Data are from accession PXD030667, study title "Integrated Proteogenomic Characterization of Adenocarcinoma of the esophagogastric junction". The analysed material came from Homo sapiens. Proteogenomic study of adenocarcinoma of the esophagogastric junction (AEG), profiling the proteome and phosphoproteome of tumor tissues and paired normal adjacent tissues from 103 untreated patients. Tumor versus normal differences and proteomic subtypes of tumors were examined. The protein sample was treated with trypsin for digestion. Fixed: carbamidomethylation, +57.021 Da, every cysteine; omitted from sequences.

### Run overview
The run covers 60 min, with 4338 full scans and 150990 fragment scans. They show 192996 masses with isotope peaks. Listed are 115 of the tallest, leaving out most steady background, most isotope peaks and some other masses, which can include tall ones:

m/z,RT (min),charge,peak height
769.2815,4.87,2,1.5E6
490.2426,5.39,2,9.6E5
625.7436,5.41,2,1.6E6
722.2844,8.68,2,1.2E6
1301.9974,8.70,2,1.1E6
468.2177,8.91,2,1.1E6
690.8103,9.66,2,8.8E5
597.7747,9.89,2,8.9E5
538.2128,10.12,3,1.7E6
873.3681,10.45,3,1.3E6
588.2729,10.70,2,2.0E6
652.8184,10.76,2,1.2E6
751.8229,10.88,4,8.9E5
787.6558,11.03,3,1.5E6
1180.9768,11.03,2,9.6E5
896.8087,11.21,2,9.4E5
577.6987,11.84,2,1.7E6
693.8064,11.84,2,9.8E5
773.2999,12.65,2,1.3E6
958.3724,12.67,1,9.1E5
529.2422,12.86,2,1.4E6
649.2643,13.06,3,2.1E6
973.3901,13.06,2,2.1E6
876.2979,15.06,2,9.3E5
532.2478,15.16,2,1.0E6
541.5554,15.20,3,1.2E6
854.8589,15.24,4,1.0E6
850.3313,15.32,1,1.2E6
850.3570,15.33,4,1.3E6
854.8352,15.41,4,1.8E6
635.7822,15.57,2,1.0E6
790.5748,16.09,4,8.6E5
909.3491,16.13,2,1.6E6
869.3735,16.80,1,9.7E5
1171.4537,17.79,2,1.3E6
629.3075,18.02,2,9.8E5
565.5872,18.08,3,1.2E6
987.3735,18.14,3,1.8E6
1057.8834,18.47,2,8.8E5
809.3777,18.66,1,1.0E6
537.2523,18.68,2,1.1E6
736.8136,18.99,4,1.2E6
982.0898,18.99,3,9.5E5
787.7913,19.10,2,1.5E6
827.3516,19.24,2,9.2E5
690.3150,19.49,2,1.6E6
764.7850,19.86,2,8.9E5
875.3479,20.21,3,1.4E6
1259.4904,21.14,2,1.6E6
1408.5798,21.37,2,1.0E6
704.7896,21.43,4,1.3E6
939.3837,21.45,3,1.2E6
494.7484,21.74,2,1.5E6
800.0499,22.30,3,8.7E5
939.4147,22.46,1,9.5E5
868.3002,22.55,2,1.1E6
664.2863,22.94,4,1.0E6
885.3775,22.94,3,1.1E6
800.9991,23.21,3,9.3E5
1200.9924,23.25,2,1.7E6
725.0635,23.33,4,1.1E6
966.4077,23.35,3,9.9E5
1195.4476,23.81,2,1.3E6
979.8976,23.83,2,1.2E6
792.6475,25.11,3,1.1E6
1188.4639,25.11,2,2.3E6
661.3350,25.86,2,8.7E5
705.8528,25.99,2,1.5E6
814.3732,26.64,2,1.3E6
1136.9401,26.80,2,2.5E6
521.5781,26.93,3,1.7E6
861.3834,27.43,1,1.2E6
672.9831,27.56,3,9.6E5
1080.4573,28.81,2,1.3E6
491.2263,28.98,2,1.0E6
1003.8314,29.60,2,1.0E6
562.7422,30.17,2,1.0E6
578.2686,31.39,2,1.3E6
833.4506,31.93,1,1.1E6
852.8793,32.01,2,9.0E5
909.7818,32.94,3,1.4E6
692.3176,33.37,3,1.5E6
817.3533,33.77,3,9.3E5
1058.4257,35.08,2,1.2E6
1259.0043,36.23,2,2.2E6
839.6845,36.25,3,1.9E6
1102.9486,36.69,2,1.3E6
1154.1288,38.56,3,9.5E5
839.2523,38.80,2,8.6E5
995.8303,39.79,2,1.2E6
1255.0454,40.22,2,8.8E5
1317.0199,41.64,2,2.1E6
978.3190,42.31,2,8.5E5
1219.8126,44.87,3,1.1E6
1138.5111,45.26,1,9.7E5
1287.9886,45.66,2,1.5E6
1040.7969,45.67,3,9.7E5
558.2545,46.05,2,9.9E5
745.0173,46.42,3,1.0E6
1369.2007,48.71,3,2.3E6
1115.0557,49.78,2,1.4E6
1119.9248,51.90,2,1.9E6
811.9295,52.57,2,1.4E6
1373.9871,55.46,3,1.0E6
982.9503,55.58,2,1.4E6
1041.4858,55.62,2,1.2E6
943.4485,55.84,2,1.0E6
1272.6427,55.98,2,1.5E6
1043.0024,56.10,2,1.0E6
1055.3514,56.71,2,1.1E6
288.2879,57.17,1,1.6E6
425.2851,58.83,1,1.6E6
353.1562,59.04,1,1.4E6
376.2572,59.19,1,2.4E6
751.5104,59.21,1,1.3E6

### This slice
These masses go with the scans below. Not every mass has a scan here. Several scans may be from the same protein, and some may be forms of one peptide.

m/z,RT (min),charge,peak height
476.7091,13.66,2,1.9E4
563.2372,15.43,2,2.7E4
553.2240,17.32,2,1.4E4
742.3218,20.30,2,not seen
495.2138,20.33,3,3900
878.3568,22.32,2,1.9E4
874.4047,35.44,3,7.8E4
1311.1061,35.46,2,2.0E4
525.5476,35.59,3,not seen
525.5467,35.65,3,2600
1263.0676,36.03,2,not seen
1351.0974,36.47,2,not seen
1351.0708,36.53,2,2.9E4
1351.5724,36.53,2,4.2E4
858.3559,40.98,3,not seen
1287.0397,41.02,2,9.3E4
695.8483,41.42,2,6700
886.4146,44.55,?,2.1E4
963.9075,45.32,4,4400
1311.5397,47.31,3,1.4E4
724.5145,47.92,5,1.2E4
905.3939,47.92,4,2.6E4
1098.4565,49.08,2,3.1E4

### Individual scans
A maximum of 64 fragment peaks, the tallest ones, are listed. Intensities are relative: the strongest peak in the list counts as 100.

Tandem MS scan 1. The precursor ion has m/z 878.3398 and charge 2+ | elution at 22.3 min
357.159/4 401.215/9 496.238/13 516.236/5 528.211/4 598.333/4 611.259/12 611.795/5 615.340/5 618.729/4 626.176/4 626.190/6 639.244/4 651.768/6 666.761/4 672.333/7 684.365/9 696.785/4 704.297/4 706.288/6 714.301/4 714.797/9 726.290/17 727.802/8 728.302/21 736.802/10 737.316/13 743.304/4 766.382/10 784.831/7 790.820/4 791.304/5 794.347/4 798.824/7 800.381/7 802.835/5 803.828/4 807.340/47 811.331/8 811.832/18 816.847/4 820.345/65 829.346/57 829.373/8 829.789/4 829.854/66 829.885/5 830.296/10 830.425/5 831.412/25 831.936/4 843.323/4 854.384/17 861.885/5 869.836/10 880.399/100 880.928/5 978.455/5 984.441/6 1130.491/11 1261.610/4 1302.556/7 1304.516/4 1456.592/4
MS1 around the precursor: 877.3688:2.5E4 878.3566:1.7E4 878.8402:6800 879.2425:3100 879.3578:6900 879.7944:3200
Ions assigned: 496.238: y4; 611.259: y5 +D; 726.290: y6 +D; 854.384: y7 +K; 1130.491: y9 +FE; 1302.556: y11 +GD; 651.768: y11^2+; 626.176: b6; 736.802: y13-H3PO4^2+; 528.211: b6-H3PO4; 639.244: b12-H3PO4^2+; 829.346: p-H3PO4^2+; 869.836: p-NH3^2+; 829.854: p-H3PO4^2+ M+1
Proposed peptide: ANT(ph)SGDFEKDDDAYK
Probability: 0.50
Alternative assignments: ANTS(ph)GDFEKDDDAYK [0.50]
The site of the modification is ambiguous.

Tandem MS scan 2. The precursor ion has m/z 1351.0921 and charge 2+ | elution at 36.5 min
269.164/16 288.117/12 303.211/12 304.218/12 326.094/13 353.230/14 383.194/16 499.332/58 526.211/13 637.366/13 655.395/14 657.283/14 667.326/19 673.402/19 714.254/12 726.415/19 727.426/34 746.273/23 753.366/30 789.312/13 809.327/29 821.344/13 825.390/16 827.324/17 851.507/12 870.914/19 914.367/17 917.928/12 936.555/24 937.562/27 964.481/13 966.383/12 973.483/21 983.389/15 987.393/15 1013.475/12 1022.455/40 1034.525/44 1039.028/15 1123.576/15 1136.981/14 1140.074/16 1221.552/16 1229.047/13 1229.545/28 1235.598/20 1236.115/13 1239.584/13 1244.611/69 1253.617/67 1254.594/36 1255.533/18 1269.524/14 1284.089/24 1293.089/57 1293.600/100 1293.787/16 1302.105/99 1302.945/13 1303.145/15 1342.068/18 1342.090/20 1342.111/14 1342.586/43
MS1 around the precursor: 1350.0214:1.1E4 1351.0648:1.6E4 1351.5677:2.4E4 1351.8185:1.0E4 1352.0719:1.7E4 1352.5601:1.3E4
Ions assigned: 303.211: y2 +RK; 499.332: y4 +PV; 753.366: y6 +SS(ph); 1034.525: y9 +PLA; 1136.981: y21^2+; 1229.047: y23^2+ +AL; 746.273: b7; 655.395: y6-H3PO4; 726.415: y7-H3PO4; 936.555: y9-H3PO4; 1255.533: y11-NH3; 526.211: b5-H2O; 827.324: b8-H2O; 914.367: b9-H2O; 1269.524: b24-NH3^2+; 288.117: a3; 1302.105: p-H3PO4^2+; 1342.090: p-H2O^2+; 1342.586: p-NH3^2+; 937.562: y9-H3PO4 M+1; 1229.545: y23^2+ M+1
Proposed peptide: EDALDDSVSSSSVHAS(ph)PLASS(ph)PVRK
Probability: 0.80
Alternative assignments: other [0.20]

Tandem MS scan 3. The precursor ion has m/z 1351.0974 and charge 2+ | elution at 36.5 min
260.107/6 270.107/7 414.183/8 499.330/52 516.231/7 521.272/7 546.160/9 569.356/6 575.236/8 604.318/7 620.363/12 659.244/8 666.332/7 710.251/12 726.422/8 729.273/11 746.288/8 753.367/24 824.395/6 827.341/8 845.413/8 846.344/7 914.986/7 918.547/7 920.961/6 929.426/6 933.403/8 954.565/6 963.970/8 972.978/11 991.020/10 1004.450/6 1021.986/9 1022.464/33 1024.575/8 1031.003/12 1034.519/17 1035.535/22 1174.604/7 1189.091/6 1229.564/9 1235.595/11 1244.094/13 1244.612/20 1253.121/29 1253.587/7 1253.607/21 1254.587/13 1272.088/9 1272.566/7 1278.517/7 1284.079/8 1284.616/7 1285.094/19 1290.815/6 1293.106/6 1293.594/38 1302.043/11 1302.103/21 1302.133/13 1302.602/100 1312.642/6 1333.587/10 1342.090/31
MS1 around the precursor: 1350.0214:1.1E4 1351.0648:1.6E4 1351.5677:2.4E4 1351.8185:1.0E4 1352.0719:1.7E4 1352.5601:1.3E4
Ions assigned: 499.330: y4; 666.332: y5 +S(ph); 753.367: y6 +S; 824.395: y7 +A; 1272.566: y11; 1021.986: y19^2+; 659.244: b6; 746.288: b7 +S; 726.422: y7-H3PO4; 1174.604: y11-H3PO4; 1254.587: y11-H2O; 972.978: y19-H3PO4^2+; 827.341: b8-H2O; 1302.103: p-H3PO4^2+; 1342.090: p-H2O^2+
Proposed peptide: EDALDDSVSSSSVHAS(ph)PLASS(ph)PVRK
Probability: 0.85
Alternative assignments: other [0.15]

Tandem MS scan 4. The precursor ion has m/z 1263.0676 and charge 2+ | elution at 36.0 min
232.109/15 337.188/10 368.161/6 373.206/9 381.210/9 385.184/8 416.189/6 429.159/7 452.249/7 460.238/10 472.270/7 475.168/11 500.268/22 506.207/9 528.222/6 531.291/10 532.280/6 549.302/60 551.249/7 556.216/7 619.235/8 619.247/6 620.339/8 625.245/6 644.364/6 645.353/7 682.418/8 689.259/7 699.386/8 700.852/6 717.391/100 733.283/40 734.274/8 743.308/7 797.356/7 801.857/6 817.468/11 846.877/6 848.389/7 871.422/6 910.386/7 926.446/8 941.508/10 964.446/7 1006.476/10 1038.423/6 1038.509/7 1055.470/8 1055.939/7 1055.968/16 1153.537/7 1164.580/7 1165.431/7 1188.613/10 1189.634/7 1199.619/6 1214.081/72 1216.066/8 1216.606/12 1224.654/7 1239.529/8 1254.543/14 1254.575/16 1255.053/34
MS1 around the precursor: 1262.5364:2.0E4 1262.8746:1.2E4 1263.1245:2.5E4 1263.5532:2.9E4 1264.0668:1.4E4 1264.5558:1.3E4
Ions assigned: 381.210: y3 +SFK; 452.249: y4 +A; 549.302: y5 +P; 620.339: y6 +A; 717.391: y7 +P; 1188.613: y12; 848.389: y16^2+; 619.235: b5; 733.283: b6 +N; 531.291: y5-H2O; 532.280: y5-NH3; 699.386: y7-H2O; 1239.529: b11-H3PO4; 232.109: a2; 1214.081: p-H3PO4^2+; 1254.543: p-NH3^2+; 337.188: PAPA internal; 1255.053: p-NH3^2+ M+1
Proposed peptide: CVACQNPDKPS(ph)PSTSVPAPASFK
Probability: 0.80
Alternative assignments: other [0.20]

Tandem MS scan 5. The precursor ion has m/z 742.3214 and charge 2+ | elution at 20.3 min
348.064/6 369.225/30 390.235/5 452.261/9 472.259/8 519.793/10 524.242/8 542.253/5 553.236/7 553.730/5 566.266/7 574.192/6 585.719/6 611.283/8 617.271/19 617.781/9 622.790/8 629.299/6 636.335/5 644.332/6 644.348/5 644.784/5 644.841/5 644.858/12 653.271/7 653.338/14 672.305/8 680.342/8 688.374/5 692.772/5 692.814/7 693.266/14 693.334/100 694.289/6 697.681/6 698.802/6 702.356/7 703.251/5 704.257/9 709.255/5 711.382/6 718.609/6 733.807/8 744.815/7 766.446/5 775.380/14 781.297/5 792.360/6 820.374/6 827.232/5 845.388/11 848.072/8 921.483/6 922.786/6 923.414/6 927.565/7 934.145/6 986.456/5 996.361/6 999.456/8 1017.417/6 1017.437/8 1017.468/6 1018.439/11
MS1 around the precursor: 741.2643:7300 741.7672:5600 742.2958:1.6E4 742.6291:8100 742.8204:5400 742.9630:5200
Ions assigned: 369.225: y3 +PPR; 775.380: y6 +PKT(ph); 617.271: y9^2+ +KYS(ph); 698.802: y10^2+ +Y; 542.253: b4; 709.255: b5 +S(ph); 452.261: y4-H3PO4; 524.242: b4-H2O; 611.283: b5-H3PO4; 1017.437: b8-H3PO4; 693.334: p-H3PO4^2+; 733.807: p-NH3^2+
Proposed peptide: SYKYS(ph)PKT(ph)PPR
Probability: 0.98

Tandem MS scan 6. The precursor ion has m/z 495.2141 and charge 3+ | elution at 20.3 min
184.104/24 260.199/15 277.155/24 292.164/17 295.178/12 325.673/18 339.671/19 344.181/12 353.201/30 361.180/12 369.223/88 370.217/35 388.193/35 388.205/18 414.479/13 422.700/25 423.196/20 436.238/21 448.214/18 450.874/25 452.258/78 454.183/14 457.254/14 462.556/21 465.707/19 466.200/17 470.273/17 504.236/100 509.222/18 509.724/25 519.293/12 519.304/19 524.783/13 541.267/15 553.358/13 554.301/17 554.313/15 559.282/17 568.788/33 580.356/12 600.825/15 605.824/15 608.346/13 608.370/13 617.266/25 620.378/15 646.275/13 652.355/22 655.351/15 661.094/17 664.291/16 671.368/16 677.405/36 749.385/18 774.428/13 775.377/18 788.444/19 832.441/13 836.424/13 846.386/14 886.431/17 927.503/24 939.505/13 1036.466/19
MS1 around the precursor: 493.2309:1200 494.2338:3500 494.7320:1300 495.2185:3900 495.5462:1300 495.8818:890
The same neutral mass as scan 5, at another charge and at about the same time. The peaks in common include scan 5's y3, y6 and y9^2+.
Ions assigned: 369.223: y3 +PPR; 339.671: y5^2+ +KT(ph); 775.377: y6 +P; 388.193: y6^2+; 617.266: y9^2+ +KYS(ph); 466.200: y10^3+ +Y; 452.258: y4-H3PO4; 580.356: y5-H3PO4; 677.405: y6-H3PO4; 422.700: y7-H3PO4^2+; 504.236: y8-H3PO4^2+; 361.180: b3-H2O; 836.424: b7-H3PO4; 509.222: b8-H3PO4^2+; 462.556: p-H3PO4^3+
Proposed peptide: SYKYS(ph)PKT(ph)PPR
Probability: 0.98

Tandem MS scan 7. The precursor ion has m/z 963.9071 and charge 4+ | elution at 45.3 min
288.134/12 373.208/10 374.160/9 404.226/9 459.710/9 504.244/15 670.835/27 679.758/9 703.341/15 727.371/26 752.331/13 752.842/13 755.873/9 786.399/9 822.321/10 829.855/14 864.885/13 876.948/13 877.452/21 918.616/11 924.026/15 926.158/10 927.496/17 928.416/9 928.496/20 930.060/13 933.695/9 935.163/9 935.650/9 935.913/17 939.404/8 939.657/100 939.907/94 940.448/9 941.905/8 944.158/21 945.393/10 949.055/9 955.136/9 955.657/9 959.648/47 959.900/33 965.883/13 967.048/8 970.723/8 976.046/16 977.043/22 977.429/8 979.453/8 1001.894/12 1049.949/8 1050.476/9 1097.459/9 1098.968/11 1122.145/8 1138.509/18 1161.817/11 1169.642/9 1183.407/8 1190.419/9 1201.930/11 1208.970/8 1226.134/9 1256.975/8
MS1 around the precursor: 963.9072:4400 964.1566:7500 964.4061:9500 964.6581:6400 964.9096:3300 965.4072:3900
Ions assigned: 373.208: y3 +PEK; 504.244: y4 +M; 927.496: y8; 670.835: y11^2+ +HFE; 727.371: y12^2+ +I; 930.060: y23^3+; 374.160: b4; 822.321: b8; 1256.975: b22^2+; 976.046: b25^3+ +HFE; 1049.949: y18-NH3^2+; 939.404: p-H3PO4^4+; 959.648: p-NH3^4+; 928.496: y8 M+1; 959.900: p-NH3^4+ M+1
Proposed peptide: ANTSGDFEKDDDAY(ph)KTEDSDDIHFEPVVQMPEK
Probability: 0.60
Alternative assignments: ANTSGDFEKDDDAYKTEDS(ph)DDIHFEPVVQMPEK [0.15]; ANTSGDFEKDDDAYKT(ph)EDSDDIHFEPVVQMPEK [0.05]; other [0.20]
The site of the modification is ambiguous.

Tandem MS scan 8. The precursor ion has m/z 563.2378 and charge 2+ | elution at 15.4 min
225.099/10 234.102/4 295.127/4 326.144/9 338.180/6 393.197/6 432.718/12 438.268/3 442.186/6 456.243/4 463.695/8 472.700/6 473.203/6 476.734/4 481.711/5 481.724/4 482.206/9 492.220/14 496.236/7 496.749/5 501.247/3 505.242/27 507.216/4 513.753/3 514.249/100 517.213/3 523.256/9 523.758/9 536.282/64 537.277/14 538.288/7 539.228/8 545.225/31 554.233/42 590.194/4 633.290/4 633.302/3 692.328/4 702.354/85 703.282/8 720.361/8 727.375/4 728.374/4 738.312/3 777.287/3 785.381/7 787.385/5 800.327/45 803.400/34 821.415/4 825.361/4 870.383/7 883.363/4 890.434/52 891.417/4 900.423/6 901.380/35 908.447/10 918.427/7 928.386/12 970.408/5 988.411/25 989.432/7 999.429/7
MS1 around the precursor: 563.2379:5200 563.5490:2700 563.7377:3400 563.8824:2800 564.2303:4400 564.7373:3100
Ions assigned: 338.180: y2 +RY; 536.282: y4 +PT; 703.282: y5 +S(ph); 800.327: y6 +P; 901.380: y7 +T; 988.411: y8 +S; 225.099: b2 +HS; 326.144: b3 +T; 590.194: b5 +PS(ph); 472.700: b8^2+ +PTR; 702.354: y6-H3PO4; 803.400: y7-H3PO4; 883.363: y7-H2O; 442.186: y7-H2O^2+; 890.434: y8-H3PO4; 970.408: y8-H2O; 492.220: b5-H3PO4; 463.695: b8-H2O^2+; 514.249: p-H3PO4^2+; 554.233: p-H2O^2+; 473.203: b8^2+ M+1
Proposed peptide: HSTPS(ph)PTRY
Probability: 0.99

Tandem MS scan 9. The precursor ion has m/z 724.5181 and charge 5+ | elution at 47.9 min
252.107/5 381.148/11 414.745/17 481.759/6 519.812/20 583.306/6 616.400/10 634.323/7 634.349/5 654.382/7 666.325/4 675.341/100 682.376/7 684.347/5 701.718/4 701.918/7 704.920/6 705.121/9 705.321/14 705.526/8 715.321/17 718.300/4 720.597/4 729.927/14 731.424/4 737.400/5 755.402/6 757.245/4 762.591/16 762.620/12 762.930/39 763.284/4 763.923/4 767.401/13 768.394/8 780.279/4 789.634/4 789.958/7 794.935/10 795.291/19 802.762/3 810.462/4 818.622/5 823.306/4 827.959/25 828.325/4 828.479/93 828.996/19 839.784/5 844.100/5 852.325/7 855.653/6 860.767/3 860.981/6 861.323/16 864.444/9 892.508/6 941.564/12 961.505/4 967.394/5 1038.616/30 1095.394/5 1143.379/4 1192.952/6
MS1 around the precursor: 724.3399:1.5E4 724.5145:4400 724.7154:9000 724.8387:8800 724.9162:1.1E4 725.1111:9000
Ions assigned: 616.400: y5; 731.424: y6 +D; 828.479: y7 +P; 414.745: y7^2+; 941.564: y8 +L; 1038.616: y9 +P; 519.812: y9^2+; 634.349: y17^3+; 252.107: b2 +NH; 381.148: b3 +E; 1143.379: b11; 762.591: b21^3+; 794.935: b22^3+ +P; 827.959: b23^3+ +V; 860.981: b24^3+ +V; 810.462: y7-H2O; 780.279: b8-H3PO4; 704.920: p-H3PO4^5+; 583.306: PDKIE internal; 682.376: PDKIEV internal; 705.121: p-H3PO4^5+ M+1; 705.321: p-H3PO4^5+ M+2; 705.526: p-H3PO4^5+ M+3; 762.930: b21^3+ M+1; 861.323: b24^3+ M+1
Proposed peptide: NHETDGGS(ph)AHGDDDDDGPHFEPVVPLPDKIEVK
Probability: 0.55
Alternative assignments: NHET(ph)DGGSAHGDDDDDGPHFEPVVPLPDKIEVK [0.35]
The site of the modification is ambiguous.

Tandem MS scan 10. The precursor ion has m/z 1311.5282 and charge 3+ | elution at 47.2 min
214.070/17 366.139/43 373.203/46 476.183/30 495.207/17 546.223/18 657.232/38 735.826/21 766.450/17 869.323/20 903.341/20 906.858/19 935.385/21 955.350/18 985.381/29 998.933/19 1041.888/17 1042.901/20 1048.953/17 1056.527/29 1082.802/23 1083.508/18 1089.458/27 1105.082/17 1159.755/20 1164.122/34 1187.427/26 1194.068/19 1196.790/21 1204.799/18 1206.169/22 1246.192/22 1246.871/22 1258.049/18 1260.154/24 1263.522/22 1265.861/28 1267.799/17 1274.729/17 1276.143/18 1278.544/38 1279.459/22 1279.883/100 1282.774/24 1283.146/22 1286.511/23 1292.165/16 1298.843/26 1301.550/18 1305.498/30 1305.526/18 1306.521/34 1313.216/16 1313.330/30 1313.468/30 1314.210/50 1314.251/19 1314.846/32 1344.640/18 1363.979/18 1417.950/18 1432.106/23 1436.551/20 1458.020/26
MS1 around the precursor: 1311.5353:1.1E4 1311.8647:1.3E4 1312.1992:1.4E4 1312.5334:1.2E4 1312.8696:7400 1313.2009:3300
Ions assigned: 373.203: y3 +PEK; 1056.527: y9; 869.323: b15^2+; 1041.888: b18^2+ +TED; 998.933: y17-H3PO4^2+; 1089.458: y18-H2O^2+; 935.385: b17-H3PO4^2+; 1305.526: p-H2O^3+
Proposed peptide: ANTS(ph)GDFEKDDDAYKTEDS(ph)DDIHFEPVVQMPEK
Probability: 0.35
Alternative assignments: ANT(ph)SGDFEKDDDAYKTEDS(ph)DDIHFEPVVQMPEK [0.15]; other [0.50]
The site of the modification is ambiguous.

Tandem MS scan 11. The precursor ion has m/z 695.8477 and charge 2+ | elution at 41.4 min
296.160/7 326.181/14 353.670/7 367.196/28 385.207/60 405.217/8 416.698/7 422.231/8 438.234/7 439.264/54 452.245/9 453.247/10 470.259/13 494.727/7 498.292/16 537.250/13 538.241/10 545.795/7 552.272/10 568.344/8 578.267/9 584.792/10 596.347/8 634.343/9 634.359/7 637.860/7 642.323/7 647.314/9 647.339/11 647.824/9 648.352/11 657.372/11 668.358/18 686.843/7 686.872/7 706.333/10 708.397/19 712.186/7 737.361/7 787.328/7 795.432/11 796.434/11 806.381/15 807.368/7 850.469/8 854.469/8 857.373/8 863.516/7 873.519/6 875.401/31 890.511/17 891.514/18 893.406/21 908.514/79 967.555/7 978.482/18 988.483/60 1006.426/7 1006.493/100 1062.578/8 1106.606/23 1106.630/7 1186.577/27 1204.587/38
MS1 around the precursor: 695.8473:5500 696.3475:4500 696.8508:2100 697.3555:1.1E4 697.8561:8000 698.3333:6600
Ions assigned: 385.207: y4; 498.292: y5 +I; 854.469: y9; 967.555: y10 +L; 537.250: b4; 806.381: b7 +PAT; 893.406: b8 +S; 1006.493: b9 +I; 552.272: b10^2+ +P; 1204.587: b11 +T; 367.196: y4-H2O; 668.358: y7-H2O; 326.181: b3-H3PO4; 439.264: b4-H3PO4; 708.397: b7-H3PO4; 795.432: b8-H3PO4; 875.401: b8-H2O; 908.514: b9-H3PO4; 988.483: b9-H2O; 1106.630: b11-H3PO4; 1186.577: b11-H2O; 642.323: b12-H2O^2+; 686.843: p-H2O^2+; 296.160: PTP internal; 470.259: PATSI internal; 796.434: b8-H3PO4 M+1
Proposed peptide: KQS(ph)LPATSIPTPA
Probability: 0.99

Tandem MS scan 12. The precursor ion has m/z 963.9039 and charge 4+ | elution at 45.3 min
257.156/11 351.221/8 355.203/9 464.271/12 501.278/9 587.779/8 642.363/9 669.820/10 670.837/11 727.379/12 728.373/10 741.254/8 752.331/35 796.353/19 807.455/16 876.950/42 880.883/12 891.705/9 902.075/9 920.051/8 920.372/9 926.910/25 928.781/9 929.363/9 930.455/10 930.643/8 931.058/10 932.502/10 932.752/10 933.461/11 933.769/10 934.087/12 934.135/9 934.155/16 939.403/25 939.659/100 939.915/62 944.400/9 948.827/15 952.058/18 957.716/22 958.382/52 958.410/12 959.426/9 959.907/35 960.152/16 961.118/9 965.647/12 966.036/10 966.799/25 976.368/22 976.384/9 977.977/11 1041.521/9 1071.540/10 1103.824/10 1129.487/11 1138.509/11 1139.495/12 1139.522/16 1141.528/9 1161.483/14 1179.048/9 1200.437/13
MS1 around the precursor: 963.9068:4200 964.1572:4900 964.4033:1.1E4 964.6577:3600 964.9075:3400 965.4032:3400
Ions assigned: 670.837: y11^2+; 727.379: y12^2+ +I; 891.705: y22^3+; 1200.437: b21^2+; 355.203: y3-H2O; 939.403: p-H3PO4^4+; 939.659: p-H3PO4^4+ M+1; 939.915: p-H3PO4^4+ M+2
Proposed peptide: ANTSGDFEKDDDAY(ph)KTEDSDDIHFEPVVQMPEK
Probability: 0.35
Alternative assignments: ANTS(ph)GDFEKDDDAYKTEDSDDIHFEPVVQMPEK [0.10]; ANTSGDFEKDDDAYKTEDS(ph)DDIHFEPVVQMPEK [0.05]; other [0.50]
The site of the modification is ambiguous.

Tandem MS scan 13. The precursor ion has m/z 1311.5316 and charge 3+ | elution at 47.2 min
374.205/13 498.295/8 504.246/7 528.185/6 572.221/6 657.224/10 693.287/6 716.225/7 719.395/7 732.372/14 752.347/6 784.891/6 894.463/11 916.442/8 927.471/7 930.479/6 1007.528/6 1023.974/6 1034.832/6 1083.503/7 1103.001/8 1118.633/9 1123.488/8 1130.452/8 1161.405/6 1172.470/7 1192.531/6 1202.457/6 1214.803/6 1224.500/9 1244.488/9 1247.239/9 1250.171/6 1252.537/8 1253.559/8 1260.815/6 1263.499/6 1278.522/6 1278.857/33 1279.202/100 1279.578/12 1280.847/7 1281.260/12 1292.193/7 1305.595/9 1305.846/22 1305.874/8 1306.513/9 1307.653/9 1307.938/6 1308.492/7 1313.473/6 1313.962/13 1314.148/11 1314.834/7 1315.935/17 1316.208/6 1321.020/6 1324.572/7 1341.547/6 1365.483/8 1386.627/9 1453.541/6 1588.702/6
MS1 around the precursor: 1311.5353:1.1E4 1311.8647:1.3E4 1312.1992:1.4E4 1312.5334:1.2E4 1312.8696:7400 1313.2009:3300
Ions assigned: 504.246: y4; 784.891: y13^2+; 1279.578: y21^2+; 1365.483: b23^2+; 1278.857: p-H3PO4^3+; 1305.846: p-NH3^3+; 1279.202: p-H3PO4^3+ M+1
Proposed peptide: ANTS(ph)GDFEKDDDAYKTEDS(ph)DDIHFEPVVQMPEK
Probability: 0.10
Alternative assignments: ANTSGDFEKDDDAY(ph)KTEDS(ph)DDIHFEPVVQMPEK [0.10]; ANTSGDFEKDDDAYKT(ph)EDS(ph)DDIHFEPVVQMPEK [0.10]; ANTS(ph)GDFEKDDDAYKT(ph)EDSDDIHFEPVVQMPEK [0.05]; other [0.65]
The site of the modification is ambiguous.

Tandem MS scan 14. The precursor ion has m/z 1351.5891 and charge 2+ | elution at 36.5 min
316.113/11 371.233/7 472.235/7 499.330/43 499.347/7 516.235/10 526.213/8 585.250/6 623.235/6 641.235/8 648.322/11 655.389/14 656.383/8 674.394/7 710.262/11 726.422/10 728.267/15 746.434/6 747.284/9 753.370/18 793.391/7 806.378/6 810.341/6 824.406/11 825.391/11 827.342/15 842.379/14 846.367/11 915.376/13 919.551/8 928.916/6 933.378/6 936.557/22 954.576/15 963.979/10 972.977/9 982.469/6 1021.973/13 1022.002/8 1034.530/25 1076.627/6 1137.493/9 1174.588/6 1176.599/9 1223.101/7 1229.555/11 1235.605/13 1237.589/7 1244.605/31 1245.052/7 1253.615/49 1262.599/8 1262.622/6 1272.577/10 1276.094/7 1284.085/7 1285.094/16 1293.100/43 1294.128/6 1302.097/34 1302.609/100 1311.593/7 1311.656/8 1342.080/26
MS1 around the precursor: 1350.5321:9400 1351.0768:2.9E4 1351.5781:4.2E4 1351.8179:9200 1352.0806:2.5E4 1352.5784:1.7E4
Ions assigned: 499.330: y4; 753.370: y6 +SS(ph); 824.406: y7 +A; 1034.530: y9 +PL; 1272.577: y11 +AS(ph); 928.916: y17^2+; 1021.973: y19^2+ +SV; 316.113: b3 +EDA; 648.322: y5-H2O; 655.389: y6-H3PO4; 726.422: y7-H3PO4; 806.378: y7-H2O; 936.557: y9-H3PO4; 1174.588: y11-H3PO4; 1311.656: y12-H3PO4; 972.977: y19-H3PO4^2+; 1237.589: y24-H3PO4^2+; 526.213: b5-H2O; 641.235: b6-H2O; 728.267: b7-H2O; 827.342: b8-H2O; 1302.097: p-H3PO4^2+; 1342.080: p-H2O^2+; 1302.609: p-H3PO4^2+ M+1
Proposed peptide: EDALDDSVSSSSVHAS(ph)PLASS(ph)PVRK with an M+1 precursor
Probability: 0.90

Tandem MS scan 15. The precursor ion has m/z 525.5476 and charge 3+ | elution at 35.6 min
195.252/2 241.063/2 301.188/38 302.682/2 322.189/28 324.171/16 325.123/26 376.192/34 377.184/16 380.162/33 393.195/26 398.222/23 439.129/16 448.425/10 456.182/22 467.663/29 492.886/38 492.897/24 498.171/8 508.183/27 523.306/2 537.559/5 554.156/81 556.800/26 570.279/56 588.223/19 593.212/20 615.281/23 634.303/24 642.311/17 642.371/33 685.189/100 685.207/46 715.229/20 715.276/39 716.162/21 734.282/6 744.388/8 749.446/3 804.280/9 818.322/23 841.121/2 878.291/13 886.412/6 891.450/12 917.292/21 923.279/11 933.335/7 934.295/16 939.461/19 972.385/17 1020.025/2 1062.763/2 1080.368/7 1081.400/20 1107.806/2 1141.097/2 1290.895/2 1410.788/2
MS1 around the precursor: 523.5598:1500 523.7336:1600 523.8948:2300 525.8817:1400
Ions assigned: 301.188: y3 +PGK; 439.129: b3 +RS(ph)D; 554.156: b4 +D; 685.207: b5 +M; 933.335: b7 +FT; 1080.368: b8 +F; 456.182: b4-H3PO4; 734.282: b6-H3PO4; 492.897: p-H3PO4^3+; 380.162: MFT internal
Proposed peptide: RS(ph)DDMFTFHGPGK
Probability: 0.95

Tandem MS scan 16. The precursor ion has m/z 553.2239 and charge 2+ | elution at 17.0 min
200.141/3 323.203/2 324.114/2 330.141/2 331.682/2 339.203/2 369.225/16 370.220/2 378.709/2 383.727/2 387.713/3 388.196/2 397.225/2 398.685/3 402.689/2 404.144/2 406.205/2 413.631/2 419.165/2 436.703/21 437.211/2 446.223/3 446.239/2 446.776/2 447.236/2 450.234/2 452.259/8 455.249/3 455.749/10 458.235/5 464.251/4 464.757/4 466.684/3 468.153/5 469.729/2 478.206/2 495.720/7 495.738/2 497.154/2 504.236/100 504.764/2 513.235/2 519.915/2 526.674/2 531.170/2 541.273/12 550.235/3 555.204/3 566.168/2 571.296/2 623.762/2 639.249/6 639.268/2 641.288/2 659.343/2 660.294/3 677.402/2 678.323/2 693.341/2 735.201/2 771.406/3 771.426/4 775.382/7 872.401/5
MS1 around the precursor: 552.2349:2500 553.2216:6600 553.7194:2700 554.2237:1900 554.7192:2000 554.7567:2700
Compared with scan 6, this peptide measures about 378.19 Da lighter. Recurring here: scan 6's y3, y6 and y6^2+.
Ions assigned: 369.225: y3 +PPR; 550.235: y4 +T(ph); 678.323: y5 +K; 775.382: y6 +P; 388.196: y6^2+; 452.259: y4-H3PO4; 677.402: y6-H3PO4; 339.203: y6-H3PO4^2+; 330.141: b3-H3PO4; 458.235: b4-H3PO4; 639.249: b5-H3PO4; 504.236: p-H3PO4^2+
Proposed peptide: YS(ph)PKT(ph)PPR
Probability: 0.95

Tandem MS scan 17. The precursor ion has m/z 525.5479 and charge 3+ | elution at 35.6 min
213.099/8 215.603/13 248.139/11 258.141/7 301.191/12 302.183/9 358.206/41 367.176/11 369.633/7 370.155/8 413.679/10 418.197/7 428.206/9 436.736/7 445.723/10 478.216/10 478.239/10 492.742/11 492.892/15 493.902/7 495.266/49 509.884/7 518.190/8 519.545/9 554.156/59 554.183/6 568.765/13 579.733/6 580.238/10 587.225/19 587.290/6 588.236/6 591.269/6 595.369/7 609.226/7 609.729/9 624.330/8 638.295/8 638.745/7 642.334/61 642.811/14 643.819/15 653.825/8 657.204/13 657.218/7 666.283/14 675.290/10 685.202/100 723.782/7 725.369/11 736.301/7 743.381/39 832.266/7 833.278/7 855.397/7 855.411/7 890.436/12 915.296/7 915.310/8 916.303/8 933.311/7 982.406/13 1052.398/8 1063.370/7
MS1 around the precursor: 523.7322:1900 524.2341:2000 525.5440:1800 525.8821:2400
Same precursor as scan 15 and at about the same time. Shared peaks include scan 15's b4, b5 and y3.
Ions assigned: 301.191: y3 +PGK; 358.206: y4 +G; 495.266: y5 +H; 248.139: y5^2+; 642.334: y6 +F; 743.381: y7 +T; 890.436: y8 +F; 445.723: y8^2+; 568.765: y10^2+ +DM; 554.156: b4; 685.202: b5 +M; 832.266: b6 +F; 933.311: b7 +T; 609.226: b9^2+ +FH; 478.239: y5-NH3; 725.369: y7-H2O; 587.225: b5-H3PO4; 915.310: b7-H2O; 916.303: b7-NH3; 982.406: b8-H3PO4; 1063.370: b8-NH3; 657.204: a5; 492.892: p-H3PO4^3+; 519.545: p-H2O^3+; 609.729: b9^2+ M+1
Proposed peptide: RS(ph)DDMFTFHGPGK
Probability: 0.99

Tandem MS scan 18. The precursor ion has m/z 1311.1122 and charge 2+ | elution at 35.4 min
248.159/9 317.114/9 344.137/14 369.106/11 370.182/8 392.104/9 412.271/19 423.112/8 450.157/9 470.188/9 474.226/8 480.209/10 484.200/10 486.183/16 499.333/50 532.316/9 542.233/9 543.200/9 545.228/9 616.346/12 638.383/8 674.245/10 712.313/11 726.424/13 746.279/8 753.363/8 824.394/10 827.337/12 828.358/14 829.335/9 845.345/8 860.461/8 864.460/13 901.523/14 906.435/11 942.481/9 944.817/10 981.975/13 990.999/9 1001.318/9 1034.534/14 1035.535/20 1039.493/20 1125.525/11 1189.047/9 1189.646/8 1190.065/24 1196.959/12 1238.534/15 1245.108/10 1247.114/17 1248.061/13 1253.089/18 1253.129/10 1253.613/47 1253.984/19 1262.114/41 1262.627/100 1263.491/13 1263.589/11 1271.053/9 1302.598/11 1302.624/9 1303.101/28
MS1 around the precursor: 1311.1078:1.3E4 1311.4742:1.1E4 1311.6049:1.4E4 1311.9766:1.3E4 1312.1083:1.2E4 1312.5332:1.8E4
Against scan 3, this peptide measures about 79.97 Da lighter. Recurring here: that scan's b7, y4, y6 and y7.
Ions assigned: 499.333: y4; 753.363: y6 +SS(ph); 824.394: y7 +A; 1034.534: y9 +PL; 981.975: y19^2+; 1039.493: y20^2+ +D; 746.279: b7; 845.345: b8 +V; 726.424: y7-H3PO4; 616.346: y12-H3PO4^2+; 827.337: b8-H2O; 1189.047: b24-H3PO4^2+; 1262.114: p-H3PO4^2+; 1302.598: p-NH3^2+; 1303.101: p-NH3^2+ M+1
Proposed peptide: EDALDDSVSSSSVHASPLASS(ph)PVRK
Probability: 0.90

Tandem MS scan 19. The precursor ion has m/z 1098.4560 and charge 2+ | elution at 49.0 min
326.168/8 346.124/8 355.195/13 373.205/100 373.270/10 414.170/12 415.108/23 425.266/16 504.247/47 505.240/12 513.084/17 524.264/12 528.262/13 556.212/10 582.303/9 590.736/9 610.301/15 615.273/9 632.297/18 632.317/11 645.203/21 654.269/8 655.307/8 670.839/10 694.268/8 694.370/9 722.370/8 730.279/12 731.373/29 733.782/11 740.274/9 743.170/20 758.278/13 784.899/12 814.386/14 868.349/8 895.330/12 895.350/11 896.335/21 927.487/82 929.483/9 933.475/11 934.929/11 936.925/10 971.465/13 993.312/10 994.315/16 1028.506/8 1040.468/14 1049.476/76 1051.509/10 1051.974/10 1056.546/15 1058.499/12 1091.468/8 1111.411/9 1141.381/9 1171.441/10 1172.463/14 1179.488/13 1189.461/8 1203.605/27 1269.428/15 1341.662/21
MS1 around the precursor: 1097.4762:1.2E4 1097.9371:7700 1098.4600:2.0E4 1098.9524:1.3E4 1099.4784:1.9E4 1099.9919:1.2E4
Ions assigned: 373.205: y3 +PEK; 504.247: y4 +M; 632.317: y5 +Q; 731.373: y6 +V; 927.487: y8 +PV; 1056.546: y9 +E; 1203.605: y10 +F; 670.839: y11^2+ +H; 784.899: y13^2+ +DI; 346.124: b3 +TED; 743.170: b6 +S(ph)DD; 993.312: b8 +IH; 1269.428: b10 +FE; 355.195: y3-H2O; 615.273: y5-NH3; 645.203: b6-H3PO4; 758.278: b7-H3PO4; 895.350: b8-H3PO4; 1171.441: b10-H3PO4; 1049.476: p-H3PO4^2+; 326.168: EPV internal; 513.084: DS(ph)DD internal
Proposed peptide: TEDS(ph)DDIHFEPVVQMPEK
Probability: 0.95

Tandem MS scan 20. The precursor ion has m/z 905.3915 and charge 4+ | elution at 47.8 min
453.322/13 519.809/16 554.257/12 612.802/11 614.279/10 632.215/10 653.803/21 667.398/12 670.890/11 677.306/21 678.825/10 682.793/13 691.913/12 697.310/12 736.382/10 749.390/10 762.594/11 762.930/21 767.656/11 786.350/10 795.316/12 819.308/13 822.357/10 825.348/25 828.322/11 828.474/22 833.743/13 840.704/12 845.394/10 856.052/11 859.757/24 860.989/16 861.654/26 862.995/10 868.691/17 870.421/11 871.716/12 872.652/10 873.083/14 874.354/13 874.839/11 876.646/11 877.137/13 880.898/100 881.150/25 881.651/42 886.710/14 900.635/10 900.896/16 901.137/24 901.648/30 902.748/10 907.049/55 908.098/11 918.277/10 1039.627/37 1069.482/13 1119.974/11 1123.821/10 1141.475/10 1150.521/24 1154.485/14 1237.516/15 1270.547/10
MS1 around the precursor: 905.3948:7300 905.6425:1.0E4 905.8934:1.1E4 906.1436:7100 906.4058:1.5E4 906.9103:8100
Ions assigned: 828.474: y7; 519.809: y9^2+ +PL; 667.398: y12^2+ +PVV; 749.390: y20^3+; 859.757: b16^2+; 762.594: b21^3+; 860.989: b24^3+ +PVV; 880.898: p-H3PO4^4+; 900.896: p-H2O^4+; 901.137: p-NH3^4+; 762.930: b21^3+ M+1; 881.150: p-H3PO4^4+ M+1
Proposed peptide: NHETDGGS(ph)AHGDDDDDGPHFEPVVPLPDKIEVK
Probability: 0.35
Alternative assignments: NHET(ph)DGGSAHGDDDDDGPHFEPVVPLPDKIEVK [0.25]; other [0.40]
The site of the modification is ambiguous.

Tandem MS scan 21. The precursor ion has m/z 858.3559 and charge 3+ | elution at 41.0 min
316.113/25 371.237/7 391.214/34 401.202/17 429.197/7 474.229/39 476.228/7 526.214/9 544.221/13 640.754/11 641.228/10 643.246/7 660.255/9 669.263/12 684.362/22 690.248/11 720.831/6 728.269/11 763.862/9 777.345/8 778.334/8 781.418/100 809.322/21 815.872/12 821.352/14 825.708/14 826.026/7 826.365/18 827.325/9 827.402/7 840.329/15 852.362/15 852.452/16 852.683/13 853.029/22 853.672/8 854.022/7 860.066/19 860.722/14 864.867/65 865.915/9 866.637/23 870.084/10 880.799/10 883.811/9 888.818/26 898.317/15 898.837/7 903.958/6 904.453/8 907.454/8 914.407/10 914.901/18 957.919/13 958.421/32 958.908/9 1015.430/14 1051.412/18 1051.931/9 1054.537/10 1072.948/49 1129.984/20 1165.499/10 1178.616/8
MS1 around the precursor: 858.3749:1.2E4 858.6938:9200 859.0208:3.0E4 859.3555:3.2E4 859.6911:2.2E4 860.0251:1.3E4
Ions assigned: 371.237: y3 +PVR; 821.352: y15^2+; 864.867: y16^2+ +S; 914.407: y17^2+ +V; 957.919: y18^2+ +S; 1015.430: y19^2+ +D; 1072.948: y20^2+ +D; 316.113: b3 +EDA; 429.197: b4 +L; 544.221: b5 +D; 815.872: y16-H3PO4^2+; 526.214: b5-H2O; 728.269: b7-H2O; 401.202: a4; 825.708: p-H3PO4^3+; 852.362: p-H2O^3+; 852.683: p-NH3^3+; 914.901: y17^2+ M+1
Proposed peptide: EDALDDSVSSSSVHAS(ph)PLASS(ph)PVR
Probability: 0.50
Alternative assignments: EDALDDSVSSSSVHAS(ph)PLAS(ph)SPVR [0.20]; other [0.30]
The site of the modification is ambiguous.

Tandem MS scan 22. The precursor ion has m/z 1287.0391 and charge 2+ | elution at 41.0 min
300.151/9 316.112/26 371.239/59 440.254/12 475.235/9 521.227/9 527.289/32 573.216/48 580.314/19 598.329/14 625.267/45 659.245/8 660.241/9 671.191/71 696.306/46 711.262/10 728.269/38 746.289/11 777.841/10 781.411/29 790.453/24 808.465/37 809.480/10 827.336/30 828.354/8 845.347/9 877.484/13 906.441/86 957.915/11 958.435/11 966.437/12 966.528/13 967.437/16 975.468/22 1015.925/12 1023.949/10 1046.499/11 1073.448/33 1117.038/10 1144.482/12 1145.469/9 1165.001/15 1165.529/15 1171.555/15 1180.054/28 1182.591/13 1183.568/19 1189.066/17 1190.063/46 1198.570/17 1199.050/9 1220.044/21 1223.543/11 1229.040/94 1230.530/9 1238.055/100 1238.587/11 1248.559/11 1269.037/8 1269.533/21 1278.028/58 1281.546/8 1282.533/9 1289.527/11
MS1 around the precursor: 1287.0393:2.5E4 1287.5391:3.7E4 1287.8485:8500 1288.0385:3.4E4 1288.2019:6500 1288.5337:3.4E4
Against scan 18, the neutral mass is about 48.15 Da lighter. Shared peaks include that scan's b7 and b8. Shifted by that mass, divided by the ion's charge: that scan's y19^2+ to 957.915 (y18^2+ here).
Ions assigned: 371.239: y3 +PVR; 625.267: y5 +SS(ph); 696.306: y6 +A; 906.441: y8 +PL; 1073.448: y9 +S(ph); 1144.482: y10 +A; 1281.546: y11 +H; 777.841: y14^2+ +SSV; 957.915: y18^2+; 1165.001: y22^2+; 316.112: b3 +EDA; 659.245: b6 +LDD; 746.289: b7 +S; 845.347: b8 +V; 440.254: y4-H3PO4; 527.289: y5-H3PO4; 598.329: y6-H3PO4; 808.465: y8-H3PO4; 975.468: y9-H3PO4; 1046.499: y10-H3PO4; 1183.568: y11-H3PO4; 966.437: y19-H3PO4^2+; 1023.949: y20-H3PO4^2+; 728.269: b7-H2O; 827.336: b8-H2O; 1238.055: p-H3PO4^2+; 1278.028: p-H2O^2+
Proposed peptide: EDALDDSVSSSSVHAS(ph)PLASS(ph)PVR
Probability: 0.98

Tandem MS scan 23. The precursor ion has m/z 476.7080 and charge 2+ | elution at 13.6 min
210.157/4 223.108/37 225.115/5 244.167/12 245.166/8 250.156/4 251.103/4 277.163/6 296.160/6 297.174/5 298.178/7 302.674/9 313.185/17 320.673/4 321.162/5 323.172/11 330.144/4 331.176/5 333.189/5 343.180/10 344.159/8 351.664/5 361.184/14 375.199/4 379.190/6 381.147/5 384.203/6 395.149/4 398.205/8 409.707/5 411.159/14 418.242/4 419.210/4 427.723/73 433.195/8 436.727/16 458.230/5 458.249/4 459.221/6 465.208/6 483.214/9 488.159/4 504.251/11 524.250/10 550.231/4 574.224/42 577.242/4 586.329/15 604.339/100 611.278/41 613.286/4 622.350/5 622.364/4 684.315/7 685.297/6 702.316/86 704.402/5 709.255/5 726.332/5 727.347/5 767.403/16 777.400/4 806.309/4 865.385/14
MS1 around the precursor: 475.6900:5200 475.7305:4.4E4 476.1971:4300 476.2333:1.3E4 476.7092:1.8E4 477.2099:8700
Against scan 5, this peptide measures about 531.23 Da lighter. The peaks in common include that scan's b5. Moved by the same mass, divided by the ion's charge: scan 5's y9^2+ to 351.664 (y5^2+ here), y10^2+ to 433.195 (y6^2+ here).
Ions assigned: 244.167: y2 +PK; 411.159: y3 +S(ph); 574.224: y4 +Y; 702.316: y5 +K; 351.664: y5^2+; 865.385: y6 +Y; 433.195: y6^2+; 251.103: b2 +SY; 709.255: b5 +KYS(ph); 806.309: b6 +P; 313.185: y3-H3PO4; 604.339: y5-H3PO4; 684.315: y5-H2O; 685.297: y5-NH3; 302.674: y5-H3PO4^2+; 767.403: y6-H3PO4; 384.203: y6-H3PO4^2+; 361.184: b3-H2O; 524.250: b4-H2O; 611.278: b5-H3PO4; 395.149: b6-NH3^2+; 223.108: a2; 427.723: p-H3PO4^2+
Proposed peptide: SYKYS(ph)PK
Probability: 0.99

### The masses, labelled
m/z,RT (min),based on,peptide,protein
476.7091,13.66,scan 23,SYKYS(ph)PK,RANBP2 (or a close relative)
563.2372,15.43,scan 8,HSTPS(ph)PTRY,RANBP2
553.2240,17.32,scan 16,YS(ph)PKT(ph)PPR,RANBP2 (or a close relative)
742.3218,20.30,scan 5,SYKYS(ph)PKT(ph)PPR,RANBP2 (or a close relative)
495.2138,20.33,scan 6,SYKYS(ph)PKT(ph)PPR,RANBP2 (or a close relative)
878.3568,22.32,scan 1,ANT(ph)SGDFEKDDDAYK (site uncertain),RANBP2 (or a close relative)
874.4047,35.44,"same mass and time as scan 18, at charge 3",EDALDDSVSSSSVHASPLASS(ph)PVRK,RANBP2 (or a close relative)
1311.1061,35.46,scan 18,EDALDDSVSSSSVHASPLASS(ph)PVRK,RANBP2 (or a close relative)
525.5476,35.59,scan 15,RS(ph)DDMFTFHGPGK,RANBP2
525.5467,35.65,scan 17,RS(ph)DDMFTFHGPGK,RANBP2
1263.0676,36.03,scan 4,CVACQNPDKPS(ph)PSTSVPAPASFK (uncertain),"RANBP2, if the peptide is right"
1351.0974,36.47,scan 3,EDALDDSVSSSSVHAS(ph)PLASS(ph)PVRK,RANBP2 (or a close relative)
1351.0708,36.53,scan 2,EDALDDSVSSSSVHAS(ph)PLASS(ph)PVRK (uncertain),"RANBP2 (or a close relative), if the peptide is right"
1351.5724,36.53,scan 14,EDALDDSVSSSSVHAS(ph)PLASS(ph)PVRK with an M+1 precursor,RANBP2 (or a close relative)
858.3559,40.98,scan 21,EDALDDSVSSSSVHAS(ph)PLASS(ph)PVR (uncertain),"RANBP2 (or a close relative), if the peptide is right"
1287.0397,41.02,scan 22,EDALDDSVSSSSVHAS(ph)PLASS(ph)PVR,RANBP2 (or a close relative)
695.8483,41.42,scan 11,KQS(ph)LPATSIPTPA,RANBP2
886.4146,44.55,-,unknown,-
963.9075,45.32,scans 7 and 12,ANTSGDFEKDDDAY(ph)KTEDSDDIHFEPVVQMPEK (site uncertain),RANBP2 (or a close relative)
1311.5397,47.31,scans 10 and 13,ANTS(ph)GDFEKDDDAYKTEDS(ph)DDIHFEPVVQMPEK (only a guess),"RANBP2 (or a close relative), if the peptide is right"
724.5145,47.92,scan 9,NHETDGGS(ph)AHGDDDDDGPHFEPVVPLPDKIEVK (site uncertain),RANBP2
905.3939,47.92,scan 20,NHETDGGS(ph)AHGDDDDDGPHFEPVVPLPDKIEVK (only a guess),"RANBP2, if the peptide is right"
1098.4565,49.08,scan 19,TEDS(ph)DDIHFEPVVQMPEK,RANBP2 (or a close relative)

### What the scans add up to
- Scans 1, 3, 5, 6, 7, 8, 9, 11, 14, 15, 16, 17, 18, 19, 22 and 23: 12 peptides of E3 SUMO-protein ligase RanBP2 (RANBP2, P49792). These scans cover residues 777-785, 792-802, 1127-1139, 1153-1185, 1507-1519, 1990-2022 and 2231-2255 of its 3224 residues. 8 of the peptides could also come from a close relative. Scans 2, 4, 10, 12, 13, 20 and 21 may belong here too.